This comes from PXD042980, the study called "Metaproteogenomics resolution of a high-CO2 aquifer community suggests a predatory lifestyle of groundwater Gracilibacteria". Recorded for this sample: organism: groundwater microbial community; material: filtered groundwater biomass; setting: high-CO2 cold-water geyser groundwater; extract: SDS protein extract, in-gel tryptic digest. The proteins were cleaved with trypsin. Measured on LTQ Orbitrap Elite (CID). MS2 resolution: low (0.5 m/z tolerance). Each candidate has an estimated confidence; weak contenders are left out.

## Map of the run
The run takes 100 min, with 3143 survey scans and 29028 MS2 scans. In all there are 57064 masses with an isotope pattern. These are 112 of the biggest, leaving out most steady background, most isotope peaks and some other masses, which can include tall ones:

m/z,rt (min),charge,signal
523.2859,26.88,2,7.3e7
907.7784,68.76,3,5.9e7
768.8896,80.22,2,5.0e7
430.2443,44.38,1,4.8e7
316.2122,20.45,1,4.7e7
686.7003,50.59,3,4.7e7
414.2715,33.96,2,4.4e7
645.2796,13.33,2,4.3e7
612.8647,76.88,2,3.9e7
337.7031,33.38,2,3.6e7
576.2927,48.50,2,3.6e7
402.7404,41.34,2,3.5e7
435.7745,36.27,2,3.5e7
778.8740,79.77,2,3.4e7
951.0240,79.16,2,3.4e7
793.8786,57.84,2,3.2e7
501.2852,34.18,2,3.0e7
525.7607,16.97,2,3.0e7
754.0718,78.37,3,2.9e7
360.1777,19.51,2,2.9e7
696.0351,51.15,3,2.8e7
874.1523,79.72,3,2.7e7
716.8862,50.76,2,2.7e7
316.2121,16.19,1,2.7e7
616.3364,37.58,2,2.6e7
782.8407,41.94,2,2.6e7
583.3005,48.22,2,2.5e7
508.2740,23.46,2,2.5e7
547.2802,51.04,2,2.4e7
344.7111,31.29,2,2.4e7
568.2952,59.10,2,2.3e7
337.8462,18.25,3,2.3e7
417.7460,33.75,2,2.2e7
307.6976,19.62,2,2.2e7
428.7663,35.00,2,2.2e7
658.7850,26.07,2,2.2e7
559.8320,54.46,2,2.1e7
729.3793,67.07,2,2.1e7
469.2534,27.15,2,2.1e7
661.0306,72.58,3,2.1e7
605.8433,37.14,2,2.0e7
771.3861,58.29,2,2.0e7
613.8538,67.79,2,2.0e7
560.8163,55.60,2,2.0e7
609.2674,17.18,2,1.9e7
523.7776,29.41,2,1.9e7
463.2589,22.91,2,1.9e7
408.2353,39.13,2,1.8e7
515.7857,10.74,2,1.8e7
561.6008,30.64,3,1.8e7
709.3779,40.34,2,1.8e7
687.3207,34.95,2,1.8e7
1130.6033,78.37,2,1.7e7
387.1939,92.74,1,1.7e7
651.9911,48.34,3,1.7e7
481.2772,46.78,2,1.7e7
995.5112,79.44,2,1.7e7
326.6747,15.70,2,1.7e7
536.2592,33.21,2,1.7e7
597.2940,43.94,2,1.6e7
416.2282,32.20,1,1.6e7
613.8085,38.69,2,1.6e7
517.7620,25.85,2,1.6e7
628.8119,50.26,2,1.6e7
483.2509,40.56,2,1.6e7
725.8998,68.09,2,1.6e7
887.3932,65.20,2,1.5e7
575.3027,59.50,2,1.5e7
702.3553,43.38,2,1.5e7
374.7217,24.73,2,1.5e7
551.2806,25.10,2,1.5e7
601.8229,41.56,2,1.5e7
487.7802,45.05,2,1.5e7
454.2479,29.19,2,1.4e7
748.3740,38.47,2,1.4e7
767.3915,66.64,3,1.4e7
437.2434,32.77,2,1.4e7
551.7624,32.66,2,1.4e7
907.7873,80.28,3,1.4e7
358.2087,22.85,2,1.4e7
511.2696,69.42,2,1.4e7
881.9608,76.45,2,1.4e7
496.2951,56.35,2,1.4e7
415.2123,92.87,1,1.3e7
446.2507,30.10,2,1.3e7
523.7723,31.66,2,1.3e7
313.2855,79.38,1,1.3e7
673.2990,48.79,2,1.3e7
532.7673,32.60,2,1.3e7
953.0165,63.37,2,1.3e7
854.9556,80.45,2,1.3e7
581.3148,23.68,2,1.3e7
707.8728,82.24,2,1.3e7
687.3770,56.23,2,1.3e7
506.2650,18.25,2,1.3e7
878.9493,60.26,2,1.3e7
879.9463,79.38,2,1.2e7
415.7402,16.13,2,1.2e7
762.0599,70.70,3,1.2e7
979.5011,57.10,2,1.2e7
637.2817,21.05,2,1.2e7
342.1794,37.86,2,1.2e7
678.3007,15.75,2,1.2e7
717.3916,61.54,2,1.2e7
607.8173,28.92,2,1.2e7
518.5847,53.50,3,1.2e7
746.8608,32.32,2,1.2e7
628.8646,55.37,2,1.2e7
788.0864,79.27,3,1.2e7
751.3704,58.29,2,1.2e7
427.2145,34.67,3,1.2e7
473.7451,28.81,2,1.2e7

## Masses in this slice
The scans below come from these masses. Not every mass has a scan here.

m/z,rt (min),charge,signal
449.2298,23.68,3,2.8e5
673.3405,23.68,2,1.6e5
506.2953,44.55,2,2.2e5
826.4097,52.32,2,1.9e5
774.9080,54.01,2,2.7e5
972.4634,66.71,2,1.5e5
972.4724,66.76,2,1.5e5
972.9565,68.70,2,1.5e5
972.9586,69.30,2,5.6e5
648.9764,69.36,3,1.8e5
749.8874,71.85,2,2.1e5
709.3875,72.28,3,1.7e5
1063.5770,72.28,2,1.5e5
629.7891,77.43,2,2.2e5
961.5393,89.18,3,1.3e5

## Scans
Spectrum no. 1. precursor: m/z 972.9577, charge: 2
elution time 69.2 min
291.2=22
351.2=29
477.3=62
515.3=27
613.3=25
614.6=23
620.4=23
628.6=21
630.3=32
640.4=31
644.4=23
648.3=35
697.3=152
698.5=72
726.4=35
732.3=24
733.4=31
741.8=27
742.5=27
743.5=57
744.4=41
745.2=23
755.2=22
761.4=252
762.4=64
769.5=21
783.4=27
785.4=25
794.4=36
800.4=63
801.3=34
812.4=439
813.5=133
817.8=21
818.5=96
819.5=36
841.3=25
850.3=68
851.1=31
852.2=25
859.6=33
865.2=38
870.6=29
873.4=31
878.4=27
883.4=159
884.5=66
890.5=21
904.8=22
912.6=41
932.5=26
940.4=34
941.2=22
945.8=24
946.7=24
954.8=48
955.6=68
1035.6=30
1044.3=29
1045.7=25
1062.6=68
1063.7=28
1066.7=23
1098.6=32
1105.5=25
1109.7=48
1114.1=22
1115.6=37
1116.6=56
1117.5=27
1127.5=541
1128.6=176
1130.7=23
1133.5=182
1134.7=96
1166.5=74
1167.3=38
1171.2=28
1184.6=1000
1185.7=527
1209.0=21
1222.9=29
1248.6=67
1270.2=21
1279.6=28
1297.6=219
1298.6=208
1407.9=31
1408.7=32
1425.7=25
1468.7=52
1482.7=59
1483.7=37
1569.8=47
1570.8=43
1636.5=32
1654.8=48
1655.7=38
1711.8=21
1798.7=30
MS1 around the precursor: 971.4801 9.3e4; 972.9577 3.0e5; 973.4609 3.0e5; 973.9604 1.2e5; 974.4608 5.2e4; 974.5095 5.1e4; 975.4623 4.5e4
Proposed sequence: FVESGQLGPFAN[Deamidated]GYWGSK
Est. probability: 99%
Fragment assignments:
* 291.2 = y3
* 477.3 = y4
* 620.4 = a6
* 630.3 = b6-H2O
* 640.4 = y5
* 648.3 = b6
* 697.3 = y6
* 698.5 = y6 13C
* 733.4 = a7
* 741.8 = y14^2+
* 761.4 = b7
* 762.4 = b7 13C
* 785.4 = y15^2+
* 794.4 = y7-H2O
* 800.4 = b8-H2O
* 801.3 = b8-H2O 13C
* 812.4 = y7
* 813.5 = y7 13C
* 818.5 = b8
* 819.5 = b8 13C
* 883.4 = y8
* 884.5 = y8 13C
* 1062.6 = b10
* 1063.7 = b10 13C
* 1115.6 = b11-H2O
* 1116.6 = b11-NH3
* 1117.5 = b11-NH3 13C
* 1127.5 = y10
* 1128.6 = y10 13C
* 1133.5 = b11
* 1166.5 = y11-H2O
* 1167.3 = y11-H2O 13C
* 1184.6 = y11
* 1185.7 = y11 13C
* 1248.6 = b12
* 1279.6 = y12-H2O
* 1297.6 = y12
* 1298.6 = y12 13C
* 1408.7 = y13-NH3
* 1425.7 = y13
* 1468.7 = b14
* 1482.7 = y14
* 1483.7 = y14 13C
* 1569.8 = y15
* 1570.8 = y15 13C
* 1654.8 = b15
* 1655.7 = b15 13C
* 1711.8 = b16

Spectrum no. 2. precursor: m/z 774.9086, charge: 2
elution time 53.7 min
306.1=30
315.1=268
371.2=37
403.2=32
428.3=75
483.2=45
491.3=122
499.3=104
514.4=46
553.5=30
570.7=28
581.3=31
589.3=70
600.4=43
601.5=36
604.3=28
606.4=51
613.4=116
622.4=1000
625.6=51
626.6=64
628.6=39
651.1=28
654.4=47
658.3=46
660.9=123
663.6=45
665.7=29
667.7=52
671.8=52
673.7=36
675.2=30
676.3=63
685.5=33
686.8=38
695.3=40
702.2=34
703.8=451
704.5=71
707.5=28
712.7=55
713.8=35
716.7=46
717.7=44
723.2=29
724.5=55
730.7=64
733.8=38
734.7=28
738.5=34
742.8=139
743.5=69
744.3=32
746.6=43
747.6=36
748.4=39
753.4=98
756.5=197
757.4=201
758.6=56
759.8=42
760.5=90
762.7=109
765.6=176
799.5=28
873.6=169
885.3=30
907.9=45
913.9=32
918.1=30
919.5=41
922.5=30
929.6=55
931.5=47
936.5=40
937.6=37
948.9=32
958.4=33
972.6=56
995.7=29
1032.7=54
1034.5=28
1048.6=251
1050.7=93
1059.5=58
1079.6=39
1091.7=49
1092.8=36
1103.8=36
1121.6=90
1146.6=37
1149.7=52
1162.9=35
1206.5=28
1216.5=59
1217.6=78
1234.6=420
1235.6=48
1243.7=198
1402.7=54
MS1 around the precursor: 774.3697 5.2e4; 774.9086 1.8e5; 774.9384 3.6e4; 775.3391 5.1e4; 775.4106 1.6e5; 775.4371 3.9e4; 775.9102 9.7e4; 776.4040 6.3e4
Proposed sequence: AAYPSSVLM[Oxidation]NAIPAK
Est. probability: 50%
Competing matches: AAYPSSVLM[Oxidation]NALPAK, probability 50%
Fragment assignments for the leading candidate:
* 306.1 = b3
* 315.1 = y3
* 403.2 = b4
* 428.3 = y4
* 499.3 = y5
* 613.4 = y6
* 622.4 = y12^2+
* 658.3 = b7-H2O
* 676.3 = b7
* 703.8 = y13^2+
* 760.5 = y7
* 873.6 = y8
* 936.5 = b9
* 972.6 = y9
* 1050.7 = b10
* 1059.5 = y10
* 1121.6 = b11
* 1146.6 = y11
* 1217.6 = b12-NH3
* 1234.6 = b12
* 1235.6 = b12 13C
* 1243.7 = y12
* 1402.7 = b14

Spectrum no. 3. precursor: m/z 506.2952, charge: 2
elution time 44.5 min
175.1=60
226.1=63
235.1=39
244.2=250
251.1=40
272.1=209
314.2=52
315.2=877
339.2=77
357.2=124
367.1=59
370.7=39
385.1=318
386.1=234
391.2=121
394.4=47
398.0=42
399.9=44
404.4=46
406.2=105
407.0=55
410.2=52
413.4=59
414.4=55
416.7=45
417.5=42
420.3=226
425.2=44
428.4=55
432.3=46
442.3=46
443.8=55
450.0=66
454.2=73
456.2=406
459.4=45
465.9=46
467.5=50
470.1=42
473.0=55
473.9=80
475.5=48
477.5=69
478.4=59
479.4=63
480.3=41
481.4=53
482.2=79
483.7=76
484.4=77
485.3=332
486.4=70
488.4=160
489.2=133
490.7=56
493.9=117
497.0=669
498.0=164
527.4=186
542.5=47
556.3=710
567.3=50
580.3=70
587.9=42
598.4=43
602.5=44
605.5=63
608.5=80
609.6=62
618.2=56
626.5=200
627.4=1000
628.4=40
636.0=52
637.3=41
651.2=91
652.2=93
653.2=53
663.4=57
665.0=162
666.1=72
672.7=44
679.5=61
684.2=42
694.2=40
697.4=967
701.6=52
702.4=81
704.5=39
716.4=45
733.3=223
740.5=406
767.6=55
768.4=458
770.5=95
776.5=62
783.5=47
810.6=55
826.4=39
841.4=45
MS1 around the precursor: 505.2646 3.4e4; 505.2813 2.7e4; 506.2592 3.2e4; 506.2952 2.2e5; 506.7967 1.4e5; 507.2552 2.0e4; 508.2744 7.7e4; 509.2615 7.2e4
Proposed sequence: GDVLAAVAAPK
Est. probability: 99%
Fragment assignments:
* 244.2 = y2 or a3
* 272.1 = b3
* 315.2 = y3
* 357.2 = a4
* 385.1 = b4
* 420.3 = y9^2+
* 456.2 = b5
* 485.3 = y5
* 486.4 = y5 13C
* 497.0 = precursor-H2O^2+
* 527.4 = b6
* 556.3 = y6
* 626.5 = b7
* 627.4 = y7
* 628.4 = y7 13C
* 697.4 = b8
* 740.5 = y8
* 768.4 = b9

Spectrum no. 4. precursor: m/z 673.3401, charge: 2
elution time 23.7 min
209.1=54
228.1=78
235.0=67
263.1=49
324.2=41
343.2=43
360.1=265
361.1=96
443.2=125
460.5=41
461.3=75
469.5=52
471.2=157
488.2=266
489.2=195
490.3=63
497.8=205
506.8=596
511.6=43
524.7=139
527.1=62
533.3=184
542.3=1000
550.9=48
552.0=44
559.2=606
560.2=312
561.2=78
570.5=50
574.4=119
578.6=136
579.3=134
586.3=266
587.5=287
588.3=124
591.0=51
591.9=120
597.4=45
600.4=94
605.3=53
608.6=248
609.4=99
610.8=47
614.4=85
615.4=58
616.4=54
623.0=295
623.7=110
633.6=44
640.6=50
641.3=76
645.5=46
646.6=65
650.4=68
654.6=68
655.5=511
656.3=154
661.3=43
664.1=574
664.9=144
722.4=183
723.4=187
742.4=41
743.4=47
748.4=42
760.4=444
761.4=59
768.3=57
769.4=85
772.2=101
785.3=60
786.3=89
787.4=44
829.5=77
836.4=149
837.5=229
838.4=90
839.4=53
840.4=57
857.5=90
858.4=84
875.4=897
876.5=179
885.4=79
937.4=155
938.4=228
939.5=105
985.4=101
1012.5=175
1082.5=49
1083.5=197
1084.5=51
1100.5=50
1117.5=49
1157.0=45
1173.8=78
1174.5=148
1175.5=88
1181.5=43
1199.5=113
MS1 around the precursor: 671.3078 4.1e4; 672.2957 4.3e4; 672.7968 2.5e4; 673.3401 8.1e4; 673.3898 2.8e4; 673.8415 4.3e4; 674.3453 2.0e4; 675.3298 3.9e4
Proposed sequence: YVAHN[Deamidated]GEINTVK
Est. probability: 99%
Fragment assignments:
* 228.1 = y2-H2O
* 235.0 = a2
* 263.1 = b2
* 461.3 = y4
* 471.2 = b4
* 506.8 = y9^2+
* 542.3 = y10^2+
* 574.4 = y5
* 586.3 = b5
* 591.9 = y11^2+
* 600.4 = b11^2+
* 664.1 = precursor-H2O^2+
* 742.4 = y7-H2O
* 743.4 = y7-NH3
* 760.4 = y7
* 761.4 = y7 13C
* 772.2 = b7
* 875.4 = y8
* 876.5 = y8 13C
* 885.4 = b8
* 1012.5 = y9
* 1082.5 = b10-H2O
* 1083.5 = y10
* 1084.5 = y10 13C
* 1100.5 = b10
* 1181.5 = b11-H2O
* 1199.5 = b11

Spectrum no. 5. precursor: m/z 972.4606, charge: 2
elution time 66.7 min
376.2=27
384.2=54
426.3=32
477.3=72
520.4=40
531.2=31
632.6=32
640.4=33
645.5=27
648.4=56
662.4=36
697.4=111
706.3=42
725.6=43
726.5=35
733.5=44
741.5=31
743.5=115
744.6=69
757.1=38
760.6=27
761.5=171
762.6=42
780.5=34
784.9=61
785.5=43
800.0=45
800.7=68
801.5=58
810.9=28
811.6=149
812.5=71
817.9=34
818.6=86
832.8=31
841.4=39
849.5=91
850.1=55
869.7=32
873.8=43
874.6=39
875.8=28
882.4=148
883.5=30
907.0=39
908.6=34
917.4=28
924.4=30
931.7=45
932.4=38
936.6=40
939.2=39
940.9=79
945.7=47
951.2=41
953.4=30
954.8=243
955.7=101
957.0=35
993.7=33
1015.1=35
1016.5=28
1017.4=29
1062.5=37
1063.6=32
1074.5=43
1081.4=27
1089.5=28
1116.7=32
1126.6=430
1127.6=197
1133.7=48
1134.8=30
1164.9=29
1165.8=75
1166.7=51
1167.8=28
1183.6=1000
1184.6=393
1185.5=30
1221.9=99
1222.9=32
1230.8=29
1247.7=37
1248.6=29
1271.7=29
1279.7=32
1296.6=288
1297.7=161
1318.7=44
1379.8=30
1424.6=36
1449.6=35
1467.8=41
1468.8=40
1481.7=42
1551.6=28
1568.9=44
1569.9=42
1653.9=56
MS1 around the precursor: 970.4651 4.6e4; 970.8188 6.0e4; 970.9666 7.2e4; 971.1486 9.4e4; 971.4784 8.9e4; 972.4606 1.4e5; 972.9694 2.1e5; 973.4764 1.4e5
Relative to scan 1, the neutral mass is about 0.99 Da lighter. Shared peaks include scan 1's b6, b7, b8, b10, b11, y4, y5 and y6.
Proposed sequence: FVESGQLGPFANGYWGSK
Est. probability: 90%
Fragment assignments:
* 376.2 = b3
* 477.3 = y4
* 520.4 = b5
* 640.4 = y5
* 648.4 = b6
* 697.4 = y6
* 733.5 = a7
* 743.5 = b7-H2O
* 761.5 = b7
* 762.6 = b7 13C
* 811.6 = y7
* 812.5 = y7 13C
* 818.6 = b8
* 849.5 = y16^2+
* 882.4 = y8
* 883.5 = y8 13C
* 1062.5 = b10
* 1116.7 = b11-NH3
* 1126.6 = y10
* 1127.6 = y10 13C
* 1133.7 = b11
* 1134.8 = b11 13C
* 1183.6 = y11
* 1184.6 = y11 13C
* 1247.7 = b12
* 1248.6 = b12 13C
* 1279.7 = y12-NH3
* 1296.6 = y12
* 1297.7 = y12 13C
* 1467.8 = b14
* 1468.8 = b14 13C
* 1481.7 = y14
* 1568.9 = y15
* 1569.9 = y15 13C
* 1653.9 = b15

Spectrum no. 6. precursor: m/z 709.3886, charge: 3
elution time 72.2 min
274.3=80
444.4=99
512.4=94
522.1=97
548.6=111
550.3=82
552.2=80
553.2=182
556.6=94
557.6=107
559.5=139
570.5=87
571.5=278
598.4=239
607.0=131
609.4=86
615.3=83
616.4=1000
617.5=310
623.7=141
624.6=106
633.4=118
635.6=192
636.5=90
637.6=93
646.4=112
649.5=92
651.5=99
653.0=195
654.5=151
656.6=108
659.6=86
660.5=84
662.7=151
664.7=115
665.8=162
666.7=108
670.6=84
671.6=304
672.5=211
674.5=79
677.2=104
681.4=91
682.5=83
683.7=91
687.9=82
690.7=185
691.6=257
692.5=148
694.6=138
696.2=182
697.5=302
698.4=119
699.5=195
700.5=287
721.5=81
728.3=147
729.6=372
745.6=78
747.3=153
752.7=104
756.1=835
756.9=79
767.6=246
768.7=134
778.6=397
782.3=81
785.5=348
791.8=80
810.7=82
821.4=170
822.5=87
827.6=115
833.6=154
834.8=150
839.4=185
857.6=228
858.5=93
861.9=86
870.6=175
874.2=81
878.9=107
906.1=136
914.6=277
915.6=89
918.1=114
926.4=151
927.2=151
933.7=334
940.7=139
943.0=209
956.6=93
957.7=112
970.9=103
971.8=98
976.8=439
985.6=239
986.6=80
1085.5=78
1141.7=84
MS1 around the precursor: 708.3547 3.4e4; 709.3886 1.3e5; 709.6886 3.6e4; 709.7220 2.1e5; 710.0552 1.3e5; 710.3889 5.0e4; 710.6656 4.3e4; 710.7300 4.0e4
Proposed sequence: LEGSALTLEVQQQLGDGIVR
Est. probability: 99%
Fragment assignments:
* 274.3 = y2
* 444.4 = y4
* 557.6 = y10^2+
* 559.5 = y5
* 571.5 = b6 or b11^2+
* 607.0 = y11^2+
* 616.4 = y6
* 617.5 = y6 13C
* 635.6 = b12^2+
* 654.5 = b7-H2O
* 671.6 = y12^2+
* 699.5 = b13^2+
* 729.6 = y7
* 756.1 = b14^2+
* 778.6 = y14^2+
* 785.5 = b8
* 857.6 = y8
* 858.5 = y8 13C
* 870.6 = y16^2+ or b17^2+
* 914.6 = b9
* 915.6 = b9 13C
* 933.7 = y18-H2O^2+
* 976.8 = b19^2+
* 985.6 = y9
* 986.6 = y9 13C
* 1141.7 = b11

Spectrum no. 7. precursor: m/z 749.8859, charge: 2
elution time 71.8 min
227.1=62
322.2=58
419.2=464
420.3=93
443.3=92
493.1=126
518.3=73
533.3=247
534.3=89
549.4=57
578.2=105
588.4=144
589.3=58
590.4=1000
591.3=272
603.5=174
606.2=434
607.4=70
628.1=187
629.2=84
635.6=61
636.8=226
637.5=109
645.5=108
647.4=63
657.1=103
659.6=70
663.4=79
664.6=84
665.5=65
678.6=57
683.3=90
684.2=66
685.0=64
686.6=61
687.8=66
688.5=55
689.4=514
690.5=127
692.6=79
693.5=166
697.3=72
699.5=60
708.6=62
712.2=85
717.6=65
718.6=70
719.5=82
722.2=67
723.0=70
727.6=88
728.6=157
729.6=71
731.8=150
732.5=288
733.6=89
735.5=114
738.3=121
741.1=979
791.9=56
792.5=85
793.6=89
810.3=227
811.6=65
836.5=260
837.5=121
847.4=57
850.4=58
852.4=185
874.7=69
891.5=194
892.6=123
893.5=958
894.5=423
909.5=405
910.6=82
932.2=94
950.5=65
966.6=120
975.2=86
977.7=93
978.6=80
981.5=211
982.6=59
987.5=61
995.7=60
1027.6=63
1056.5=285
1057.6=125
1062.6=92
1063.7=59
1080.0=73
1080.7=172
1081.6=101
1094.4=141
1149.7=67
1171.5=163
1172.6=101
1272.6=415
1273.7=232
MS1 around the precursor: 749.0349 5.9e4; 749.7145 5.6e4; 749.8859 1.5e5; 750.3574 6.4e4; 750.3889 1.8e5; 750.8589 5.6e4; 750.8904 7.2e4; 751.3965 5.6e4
Proposed sequence: ILTDYGFVGNPFR
Est. probability: 99%
Fragment assignments:
* 227.1 = b2
* 322.2 = y2
* 419.2 = y3
* 420.3 = y3 13C
* 443.3 = b4
* 533.3 = y4
* 534.3 = y4 13C
* 588.4 = b5-H2O
* 589.3 = b5-H2O 13C
* 590.4 = y5
* 591.3 = y5 13C
* 606.2 = b5
* 607.4 = b5 13C
* 636.8 = y11^2+
* 645.5 = b6-H2O
* 663.4 = b6
* 689.4 = y6
* 690.5 = y6 13C
* 693.5 = y12^2+
* 741.1 = precursor-H2O^2+
* 792.5 = b7-H2O
* 810.3 = b7
* 836.5 = y7
* 837.5 = y7 13C
* 891.5 = b8-H2O
* 892.6 = b8-H2O 13C
* 893.5 = y8
* 894.5 = y8 13C
* 909.5 = b8
* 910.6 = b8 13C
* 966.6 = b9
* 1056.5 = y9
* 1057.6 = y9 13C
* 1062.6 = b10-H2O
* 1063.7 = b10-H2O 13C
* 1080.7 = b10
* 1081.6 = b10 13C
* 1171.5 = y10
* 1172.6 = y10 13C
* 1272.6 = y11
* 1273.7 = y11 13C

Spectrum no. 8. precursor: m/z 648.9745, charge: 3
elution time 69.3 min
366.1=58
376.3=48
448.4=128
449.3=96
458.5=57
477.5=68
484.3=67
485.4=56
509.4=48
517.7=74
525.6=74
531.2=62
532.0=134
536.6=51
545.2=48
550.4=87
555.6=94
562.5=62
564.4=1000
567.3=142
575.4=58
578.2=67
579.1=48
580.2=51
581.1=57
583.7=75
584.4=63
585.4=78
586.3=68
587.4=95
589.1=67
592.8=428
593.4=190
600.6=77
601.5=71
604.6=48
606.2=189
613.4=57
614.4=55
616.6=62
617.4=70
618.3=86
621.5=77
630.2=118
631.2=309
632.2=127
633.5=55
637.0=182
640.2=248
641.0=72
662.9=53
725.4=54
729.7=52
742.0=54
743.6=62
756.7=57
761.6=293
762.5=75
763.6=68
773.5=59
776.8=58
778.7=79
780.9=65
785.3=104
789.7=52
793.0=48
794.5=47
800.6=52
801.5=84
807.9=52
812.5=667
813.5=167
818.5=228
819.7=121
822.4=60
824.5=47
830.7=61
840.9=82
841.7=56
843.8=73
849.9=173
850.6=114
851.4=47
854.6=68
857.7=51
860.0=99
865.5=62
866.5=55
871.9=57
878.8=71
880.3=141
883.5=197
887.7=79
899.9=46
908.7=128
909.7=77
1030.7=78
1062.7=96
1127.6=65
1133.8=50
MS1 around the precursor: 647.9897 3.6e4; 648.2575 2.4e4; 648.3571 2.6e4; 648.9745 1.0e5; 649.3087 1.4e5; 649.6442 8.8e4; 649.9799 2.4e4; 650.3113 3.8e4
The same neutral mass as scan 1, at another charge and at about the same time. Shared peaks include that scan's b7, b8, b10, y7, y8 and y10.
Proposed sequence: FVESGQLGPFAN[Deamidated]GYWGSK
Est. probability: 95%
Fragment assignments:
* 376.3 = b3
* 532.0 = b10^2+
* 555.6 = y10-H2O^2+
* 564.4 = y10^2+
* 567.3 = b11^2+
* 592.8 = y11^2+
* 761.6 = b7
* 762.5 = b7 13C
* 794.5 = y7-H2O
* 801.5 = b8-NH3
* 812.5 = y7
* 813.5 = y7 13C
* 818.5 = b8
* 819.7 = b8 13C
* 840.9 = y16-H2O^2+
* 849.9 = y16^2+
* 865.5 = y8-H2O
* 883.5 = y8
* 1062.7 = b10
* 1127.6 = y10

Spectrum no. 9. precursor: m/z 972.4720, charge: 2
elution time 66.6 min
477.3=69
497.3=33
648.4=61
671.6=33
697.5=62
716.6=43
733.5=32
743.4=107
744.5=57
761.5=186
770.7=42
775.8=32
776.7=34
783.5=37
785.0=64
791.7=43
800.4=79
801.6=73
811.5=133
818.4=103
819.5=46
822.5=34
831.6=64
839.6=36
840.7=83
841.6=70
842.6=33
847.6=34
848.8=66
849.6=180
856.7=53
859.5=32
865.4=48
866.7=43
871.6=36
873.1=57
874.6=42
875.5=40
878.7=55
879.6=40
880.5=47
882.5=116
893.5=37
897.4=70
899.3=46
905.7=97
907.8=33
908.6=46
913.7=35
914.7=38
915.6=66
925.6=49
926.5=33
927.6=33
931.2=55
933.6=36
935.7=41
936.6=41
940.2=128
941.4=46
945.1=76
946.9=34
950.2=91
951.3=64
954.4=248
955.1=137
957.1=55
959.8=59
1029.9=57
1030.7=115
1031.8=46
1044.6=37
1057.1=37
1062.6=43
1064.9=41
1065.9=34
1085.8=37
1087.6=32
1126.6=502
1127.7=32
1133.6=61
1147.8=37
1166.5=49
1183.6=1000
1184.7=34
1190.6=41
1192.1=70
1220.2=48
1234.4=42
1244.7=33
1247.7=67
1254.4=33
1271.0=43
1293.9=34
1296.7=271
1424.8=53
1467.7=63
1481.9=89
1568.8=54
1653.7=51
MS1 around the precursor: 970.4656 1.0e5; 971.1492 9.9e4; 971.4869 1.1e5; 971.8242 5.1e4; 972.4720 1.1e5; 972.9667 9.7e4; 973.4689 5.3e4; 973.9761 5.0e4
The same precursor as scan 5 and at about the same time. Shared peaks include that scan's y7, y8, y10, y11, y12, y14, y15 and y16^2+.
Proposed sequence: FVESGQLGPFANGYWGSK
Est. probability: 99%
Fragment assignments:
* 477.3 = y4
* 648.4 = b6
* 697.5 = y6
* 733.5 = a7
* 743.4 = b7-H2O
* 761.5 = b7
* 800.4 = b8-H2O
* 811.5 = y7
* 818.4 = b8
* 819.5 = b8 13C
* 840.7 = y16-H2O^2+
* 849.6 = y16^2+
* 865.4 = y8-NH3
* 882.5 = y8
* 897.4 = b9-H2O
* 915.6 = b9
* 1044.6 = b10-H2O
* 1062.6 = b10
* 1126.6 = y10
* 1127.7 = y10 13C
* 1133.6 = b11
* 1166.5 = y11-NH3
* 1183.6 = y11
* 1184.7 = y11 13C
* 1247.7 = b12
* 1296.7 = y12
* 1424.8 = y13
* 1467.7 = b14
* 1481.9 = y14
* 1568.8 = y15
* 1653.7 = b15

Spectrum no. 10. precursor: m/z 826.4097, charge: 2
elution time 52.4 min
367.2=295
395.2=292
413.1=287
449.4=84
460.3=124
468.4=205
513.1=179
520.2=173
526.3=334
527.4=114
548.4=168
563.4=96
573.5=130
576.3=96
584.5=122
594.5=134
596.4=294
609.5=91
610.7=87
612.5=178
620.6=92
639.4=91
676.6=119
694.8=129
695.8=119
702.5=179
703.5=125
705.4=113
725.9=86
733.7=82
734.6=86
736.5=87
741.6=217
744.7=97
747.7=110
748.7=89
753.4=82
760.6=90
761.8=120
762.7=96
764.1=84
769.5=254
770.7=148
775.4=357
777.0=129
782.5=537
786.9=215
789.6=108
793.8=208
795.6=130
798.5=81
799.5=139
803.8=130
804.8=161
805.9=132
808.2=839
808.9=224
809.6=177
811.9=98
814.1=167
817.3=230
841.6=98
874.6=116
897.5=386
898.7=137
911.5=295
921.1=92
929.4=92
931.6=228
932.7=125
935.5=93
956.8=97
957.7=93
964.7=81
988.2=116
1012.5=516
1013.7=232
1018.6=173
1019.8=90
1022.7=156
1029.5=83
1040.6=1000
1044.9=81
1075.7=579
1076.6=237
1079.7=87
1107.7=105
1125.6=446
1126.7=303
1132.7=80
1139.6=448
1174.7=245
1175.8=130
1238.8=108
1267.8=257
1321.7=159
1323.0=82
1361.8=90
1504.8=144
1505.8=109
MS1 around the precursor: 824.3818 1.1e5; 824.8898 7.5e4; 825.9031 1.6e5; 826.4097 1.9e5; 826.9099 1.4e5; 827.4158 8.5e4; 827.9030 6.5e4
Proposed sequence: ELAAQVEESVQTYGK
Est. probability: 99%
Fragment assignments:
* 367.2 = y3 or b4-H2O
* 468.4 = y4
* 584.5 = a6
* 596.4 = y5
* 612.5 = b6
* 705.4 = y13^2+
* 782.5 = y7
* 911.5 = y8
* 1040.6 = y9
* 1139.6 = y10
* 1267.8 = y11 or b12-H2O
* 1321.7 = y12-NH3

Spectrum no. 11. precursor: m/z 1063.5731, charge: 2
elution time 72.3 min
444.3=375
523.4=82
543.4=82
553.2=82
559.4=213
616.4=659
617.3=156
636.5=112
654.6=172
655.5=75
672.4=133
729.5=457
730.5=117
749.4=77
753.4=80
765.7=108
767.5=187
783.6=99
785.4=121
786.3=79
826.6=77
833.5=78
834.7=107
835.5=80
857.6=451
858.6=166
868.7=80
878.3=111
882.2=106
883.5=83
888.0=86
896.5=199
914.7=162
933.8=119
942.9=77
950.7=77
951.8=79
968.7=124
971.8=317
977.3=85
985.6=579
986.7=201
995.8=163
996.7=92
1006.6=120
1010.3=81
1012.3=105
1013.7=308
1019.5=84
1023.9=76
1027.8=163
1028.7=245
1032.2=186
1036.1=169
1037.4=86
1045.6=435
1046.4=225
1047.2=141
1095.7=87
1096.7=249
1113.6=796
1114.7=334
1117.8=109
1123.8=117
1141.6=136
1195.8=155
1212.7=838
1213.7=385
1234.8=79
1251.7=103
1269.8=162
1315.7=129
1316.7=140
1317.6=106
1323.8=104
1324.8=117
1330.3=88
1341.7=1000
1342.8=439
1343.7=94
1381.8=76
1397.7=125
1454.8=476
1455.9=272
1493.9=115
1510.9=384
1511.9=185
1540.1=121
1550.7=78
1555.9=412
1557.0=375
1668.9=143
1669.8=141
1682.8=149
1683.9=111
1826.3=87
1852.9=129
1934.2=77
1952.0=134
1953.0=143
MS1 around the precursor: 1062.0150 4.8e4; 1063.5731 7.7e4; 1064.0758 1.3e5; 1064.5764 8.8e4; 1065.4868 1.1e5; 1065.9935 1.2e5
The same neutral mass as scan 6, at another charge and at about the same time. The peaks in common include that scan's b8, b11, y4, y5, y6, y7, y8 and y9.
Proposed sequence: LEGSALTLEVQQQLGDGIVR
Est. probability: 99%
Fragment assignments:
* 444.3 = y4
* 543.4 = a6
* 559.4 = y5
* 616.4 = y6
* 617.3 = y6 13C
* 672.4 = b7
* 729.5 = y7
* 730.5 = y7 13C
* 767.5 = b8-H2O
* 785.4 = b8
* 786.3 = b8 13C
* 857.6 = y8
* 858.6 = y8 13C
* 896.5 = b9-H2O
* 942.9 = y18^2+
* 985.6 = y9
* 986.7 = y9 13C
* 1013.7 = b10
* 1113.6 = y10
* 1114.7 = y10 13C
* 1141.6 = b11
* 1212.7 = y11
* 1213.7 = y11 13C
* 1251.7 = b12-H2O
* 1269.8 = b12
* 1323.8 = y12-H2O
* 1341.7 = y12
* 1342.8 = y12 13C
* 1397.7 = b13
* 1454.8 = y13
* 1455.9 = y13 13C
* 1493.9 = b14-NH3
* 1510.9 = b14
* 1511.9 = b14 13C
* 1550.7 = b15-NH3
* 1555.9 = y14
* 1557.0 = y14 13C
* 1668.9 = y15
* 1669.8 = y15 13C
* 1682.8 = b16
* 1683.9 = b16 13C
* 1934.2 = b19-H2O
* 1952.0 = b19
* 1953.0 = b19 13C

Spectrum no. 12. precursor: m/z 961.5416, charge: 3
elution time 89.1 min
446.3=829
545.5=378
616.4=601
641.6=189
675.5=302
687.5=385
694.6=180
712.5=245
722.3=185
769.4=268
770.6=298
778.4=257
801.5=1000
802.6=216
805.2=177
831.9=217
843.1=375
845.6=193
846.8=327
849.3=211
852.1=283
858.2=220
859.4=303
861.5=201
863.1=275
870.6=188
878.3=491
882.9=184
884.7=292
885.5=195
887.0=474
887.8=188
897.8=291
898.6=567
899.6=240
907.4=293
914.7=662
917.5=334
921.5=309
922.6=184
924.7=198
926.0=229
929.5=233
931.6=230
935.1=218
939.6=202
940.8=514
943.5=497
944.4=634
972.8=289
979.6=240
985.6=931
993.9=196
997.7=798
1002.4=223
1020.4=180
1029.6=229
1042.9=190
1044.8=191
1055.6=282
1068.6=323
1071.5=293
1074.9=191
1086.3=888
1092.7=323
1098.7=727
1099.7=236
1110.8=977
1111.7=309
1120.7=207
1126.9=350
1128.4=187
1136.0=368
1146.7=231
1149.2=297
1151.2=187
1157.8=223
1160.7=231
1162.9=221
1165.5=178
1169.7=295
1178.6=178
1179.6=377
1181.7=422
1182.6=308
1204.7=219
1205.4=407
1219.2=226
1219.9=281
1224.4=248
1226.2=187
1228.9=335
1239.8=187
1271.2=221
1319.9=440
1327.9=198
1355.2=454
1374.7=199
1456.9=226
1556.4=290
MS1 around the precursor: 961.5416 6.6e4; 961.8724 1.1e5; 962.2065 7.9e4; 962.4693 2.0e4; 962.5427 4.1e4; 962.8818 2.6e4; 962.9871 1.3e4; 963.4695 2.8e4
Proposed sequence: ISDIIAVIDGIAFQTNILALNAAVEAAR
Est. probability: 85%
Fragment assignments:
* 446.3 = y4
* 545.5 = y5
* 616.4 = y6
* 687.5 = y7
* 712.5 = b7
* 770.6 = b15-H2O^2+
* 778.4 = y15^2+
* 801.5 = y8
* 802.6 = y8 13C
* 887.0 = y17^2+
* 914.7 = y9
* 940.8 = b18-H2O^2+ or b9
* 943.5 = y18^2+
* 985.6 = y10
* 997.7 = b10
* 1029.6 = y20^2+
* 1086.3 = y21^2+
* 1092.7 = b11-H2O
* 1098.7 = y11
* 1099.7 = y11 13C
* 1110.8 = b11
* 1111.7 = b11 13C
* 1136.0 = y22^2+
* 1160.7 = b23-H2O^2+
* 1169.7 = b23^2+
* 1181.7 = b12
* 1182.6 = b12 13C
* 1355.2 = b27^2+
* 1456.9 = b14

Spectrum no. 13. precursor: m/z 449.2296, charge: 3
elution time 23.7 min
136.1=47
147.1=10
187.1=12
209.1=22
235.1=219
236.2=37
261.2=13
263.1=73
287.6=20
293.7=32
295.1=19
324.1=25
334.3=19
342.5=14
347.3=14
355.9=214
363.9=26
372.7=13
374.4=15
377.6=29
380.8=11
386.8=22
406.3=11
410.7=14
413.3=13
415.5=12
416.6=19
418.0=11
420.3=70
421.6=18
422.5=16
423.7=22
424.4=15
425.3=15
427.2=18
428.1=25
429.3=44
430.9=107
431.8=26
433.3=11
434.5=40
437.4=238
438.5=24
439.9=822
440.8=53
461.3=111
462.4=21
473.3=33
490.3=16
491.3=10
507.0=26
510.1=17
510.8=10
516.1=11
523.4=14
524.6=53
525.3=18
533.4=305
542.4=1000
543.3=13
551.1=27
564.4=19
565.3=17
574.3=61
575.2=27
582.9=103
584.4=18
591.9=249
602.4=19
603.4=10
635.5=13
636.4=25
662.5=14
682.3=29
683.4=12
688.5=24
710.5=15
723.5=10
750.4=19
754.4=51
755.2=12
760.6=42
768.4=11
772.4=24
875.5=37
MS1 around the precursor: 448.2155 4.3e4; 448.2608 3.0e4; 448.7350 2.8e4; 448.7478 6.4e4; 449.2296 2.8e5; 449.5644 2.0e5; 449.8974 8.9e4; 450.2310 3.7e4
Same neutral mass as scan 4, at another charge and at about the same time. Recurring here: that scan's b2, b7, y4, y5, y7, y8, y10^2+ and y11^2+.
Proposed sequence: YVAHN[Deamidated]GEINTVK
Est. probability: 99%
Fragment assignments:
* 235.1 = a2
* 263.1 = b2
* 293.7 = b5^2+
* 355.9 = y10-H2O^3+
* 386.8 = b7^2+
* 461.3 = y4
* 462.4 = y4 13C
* 533.4 = y10-H2O^2+
* 542.4 = y10^2+
* 574.3 = y5
* 575.2 = y5 13C
* 582.9 = y11-H2O^2+
* 591.9 = y11^2+
* 754.4 = b7-H2O
* 755.2 = b7-H2O 13C
* 760.6 = y7
* 772.4 = b7
* 875.5 = y8

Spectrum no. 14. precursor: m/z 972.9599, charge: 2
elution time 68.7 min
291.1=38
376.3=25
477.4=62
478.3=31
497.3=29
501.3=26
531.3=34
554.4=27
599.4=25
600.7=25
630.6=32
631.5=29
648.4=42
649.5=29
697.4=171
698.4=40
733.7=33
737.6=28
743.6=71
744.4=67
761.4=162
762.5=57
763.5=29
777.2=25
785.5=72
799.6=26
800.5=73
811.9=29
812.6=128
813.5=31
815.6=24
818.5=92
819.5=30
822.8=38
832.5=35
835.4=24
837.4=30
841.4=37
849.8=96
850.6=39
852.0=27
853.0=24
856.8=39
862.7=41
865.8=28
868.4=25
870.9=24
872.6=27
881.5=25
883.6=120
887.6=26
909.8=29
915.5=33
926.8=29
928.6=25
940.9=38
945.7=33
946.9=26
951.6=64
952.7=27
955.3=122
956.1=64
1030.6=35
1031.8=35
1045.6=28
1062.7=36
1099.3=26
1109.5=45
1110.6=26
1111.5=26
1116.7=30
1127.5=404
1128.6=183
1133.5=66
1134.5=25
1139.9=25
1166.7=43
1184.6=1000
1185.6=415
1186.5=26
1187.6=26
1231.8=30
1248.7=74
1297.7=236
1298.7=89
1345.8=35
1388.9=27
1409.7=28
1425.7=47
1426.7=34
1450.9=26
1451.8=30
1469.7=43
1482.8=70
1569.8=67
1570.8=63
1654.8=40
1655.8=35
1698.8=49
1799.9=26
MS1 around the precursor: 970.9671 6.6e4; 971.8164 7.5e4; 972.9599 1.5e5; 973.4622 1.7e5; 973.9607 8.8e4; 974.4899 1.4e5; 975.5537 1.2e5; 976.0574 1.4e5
The same neutral mass as scan 8, in a different charge state. Recurring here: that scan's b3, b7, b8, b10, y7, y8, y10 and y16^2+.
Proposed sequence: FVESGQLGPFAN[Deamidated]GYWGSK
Est. probability: 99%
Fragment assignments:
* 376.3 = b3
* 477.4 = y4
* 648.4 = b6
* 697.4 = y6
* 698.4 = y6 13C
* 743.6 = b7-H2O
* 761.4 = b7
* 762.5 = b7 13C
* 800.5 = b8-H2O
* 812.6 = y7
* 813.5 = y7 13C
* 818.5 = b8
* 819.5 = b8 13C
* 849.8 = y16^2+
* 883.6 = y8
* 887.6 = a9
* 915.5 = b9
* 1030.6 = y9
* 1045.6 = b10-NH3
* 1062.7 = b10
* 1116.7 = b11-NH3
* 1127.5 = y10
* 1128.6 = y10 13C
* 1166.7 = y11-H2O
* 1184.6 = y11
* 1185.6 = y11 13C
* 1248.7 = b12
* 1297.7 = y12
* 1298.7 = y12 13C
* 1425.7 = y13
* 1426.7 = y13 13C
* 1451.8 = b14-NH3
* 1482.8 = y14
* 1569.8 = y15
* 1570.8 = y15 13C
* 1654.8 = b15
* 1655.8 = b15 13C
* 1698.8 = y16

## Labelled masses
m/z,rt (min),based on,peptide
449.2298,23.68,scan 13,YVAHN[Deamidated]GEINTVK
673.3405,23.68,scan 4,YVAHN[Deamidated]GEINTVK
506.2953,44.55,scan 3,GDVLAAVAAPK
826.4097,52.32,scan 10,ELAAQVEESVQTYGK
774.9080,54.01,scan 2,AAYPSSVLM[Oxidation]NAIPAK (I or L uncertain)
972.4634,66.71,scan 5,FVESGQLGPFANGYWGSK
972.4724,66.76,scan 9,FVESGQLGPFANGYWGSK
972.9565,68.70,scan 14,FVESGQLGPFAN[Deamidated]GYWGSK
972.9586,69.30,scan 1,FVESGQLGPFAN[Deamidated]GYWGSK
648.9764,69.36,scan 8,FVESGQLGPFAN[Deamidated]GYWGSK
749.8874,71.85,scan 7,ILTDYGFVGNPFR
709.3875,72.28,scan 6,LEGSALTLEVQQQLGDGIVR
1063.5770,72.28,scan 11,LEGSALTLEVQQQLGDGIVR
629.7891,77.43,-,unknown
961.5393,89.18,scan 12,ISDIIAVIDGIAFQTNILALNAAVEAAR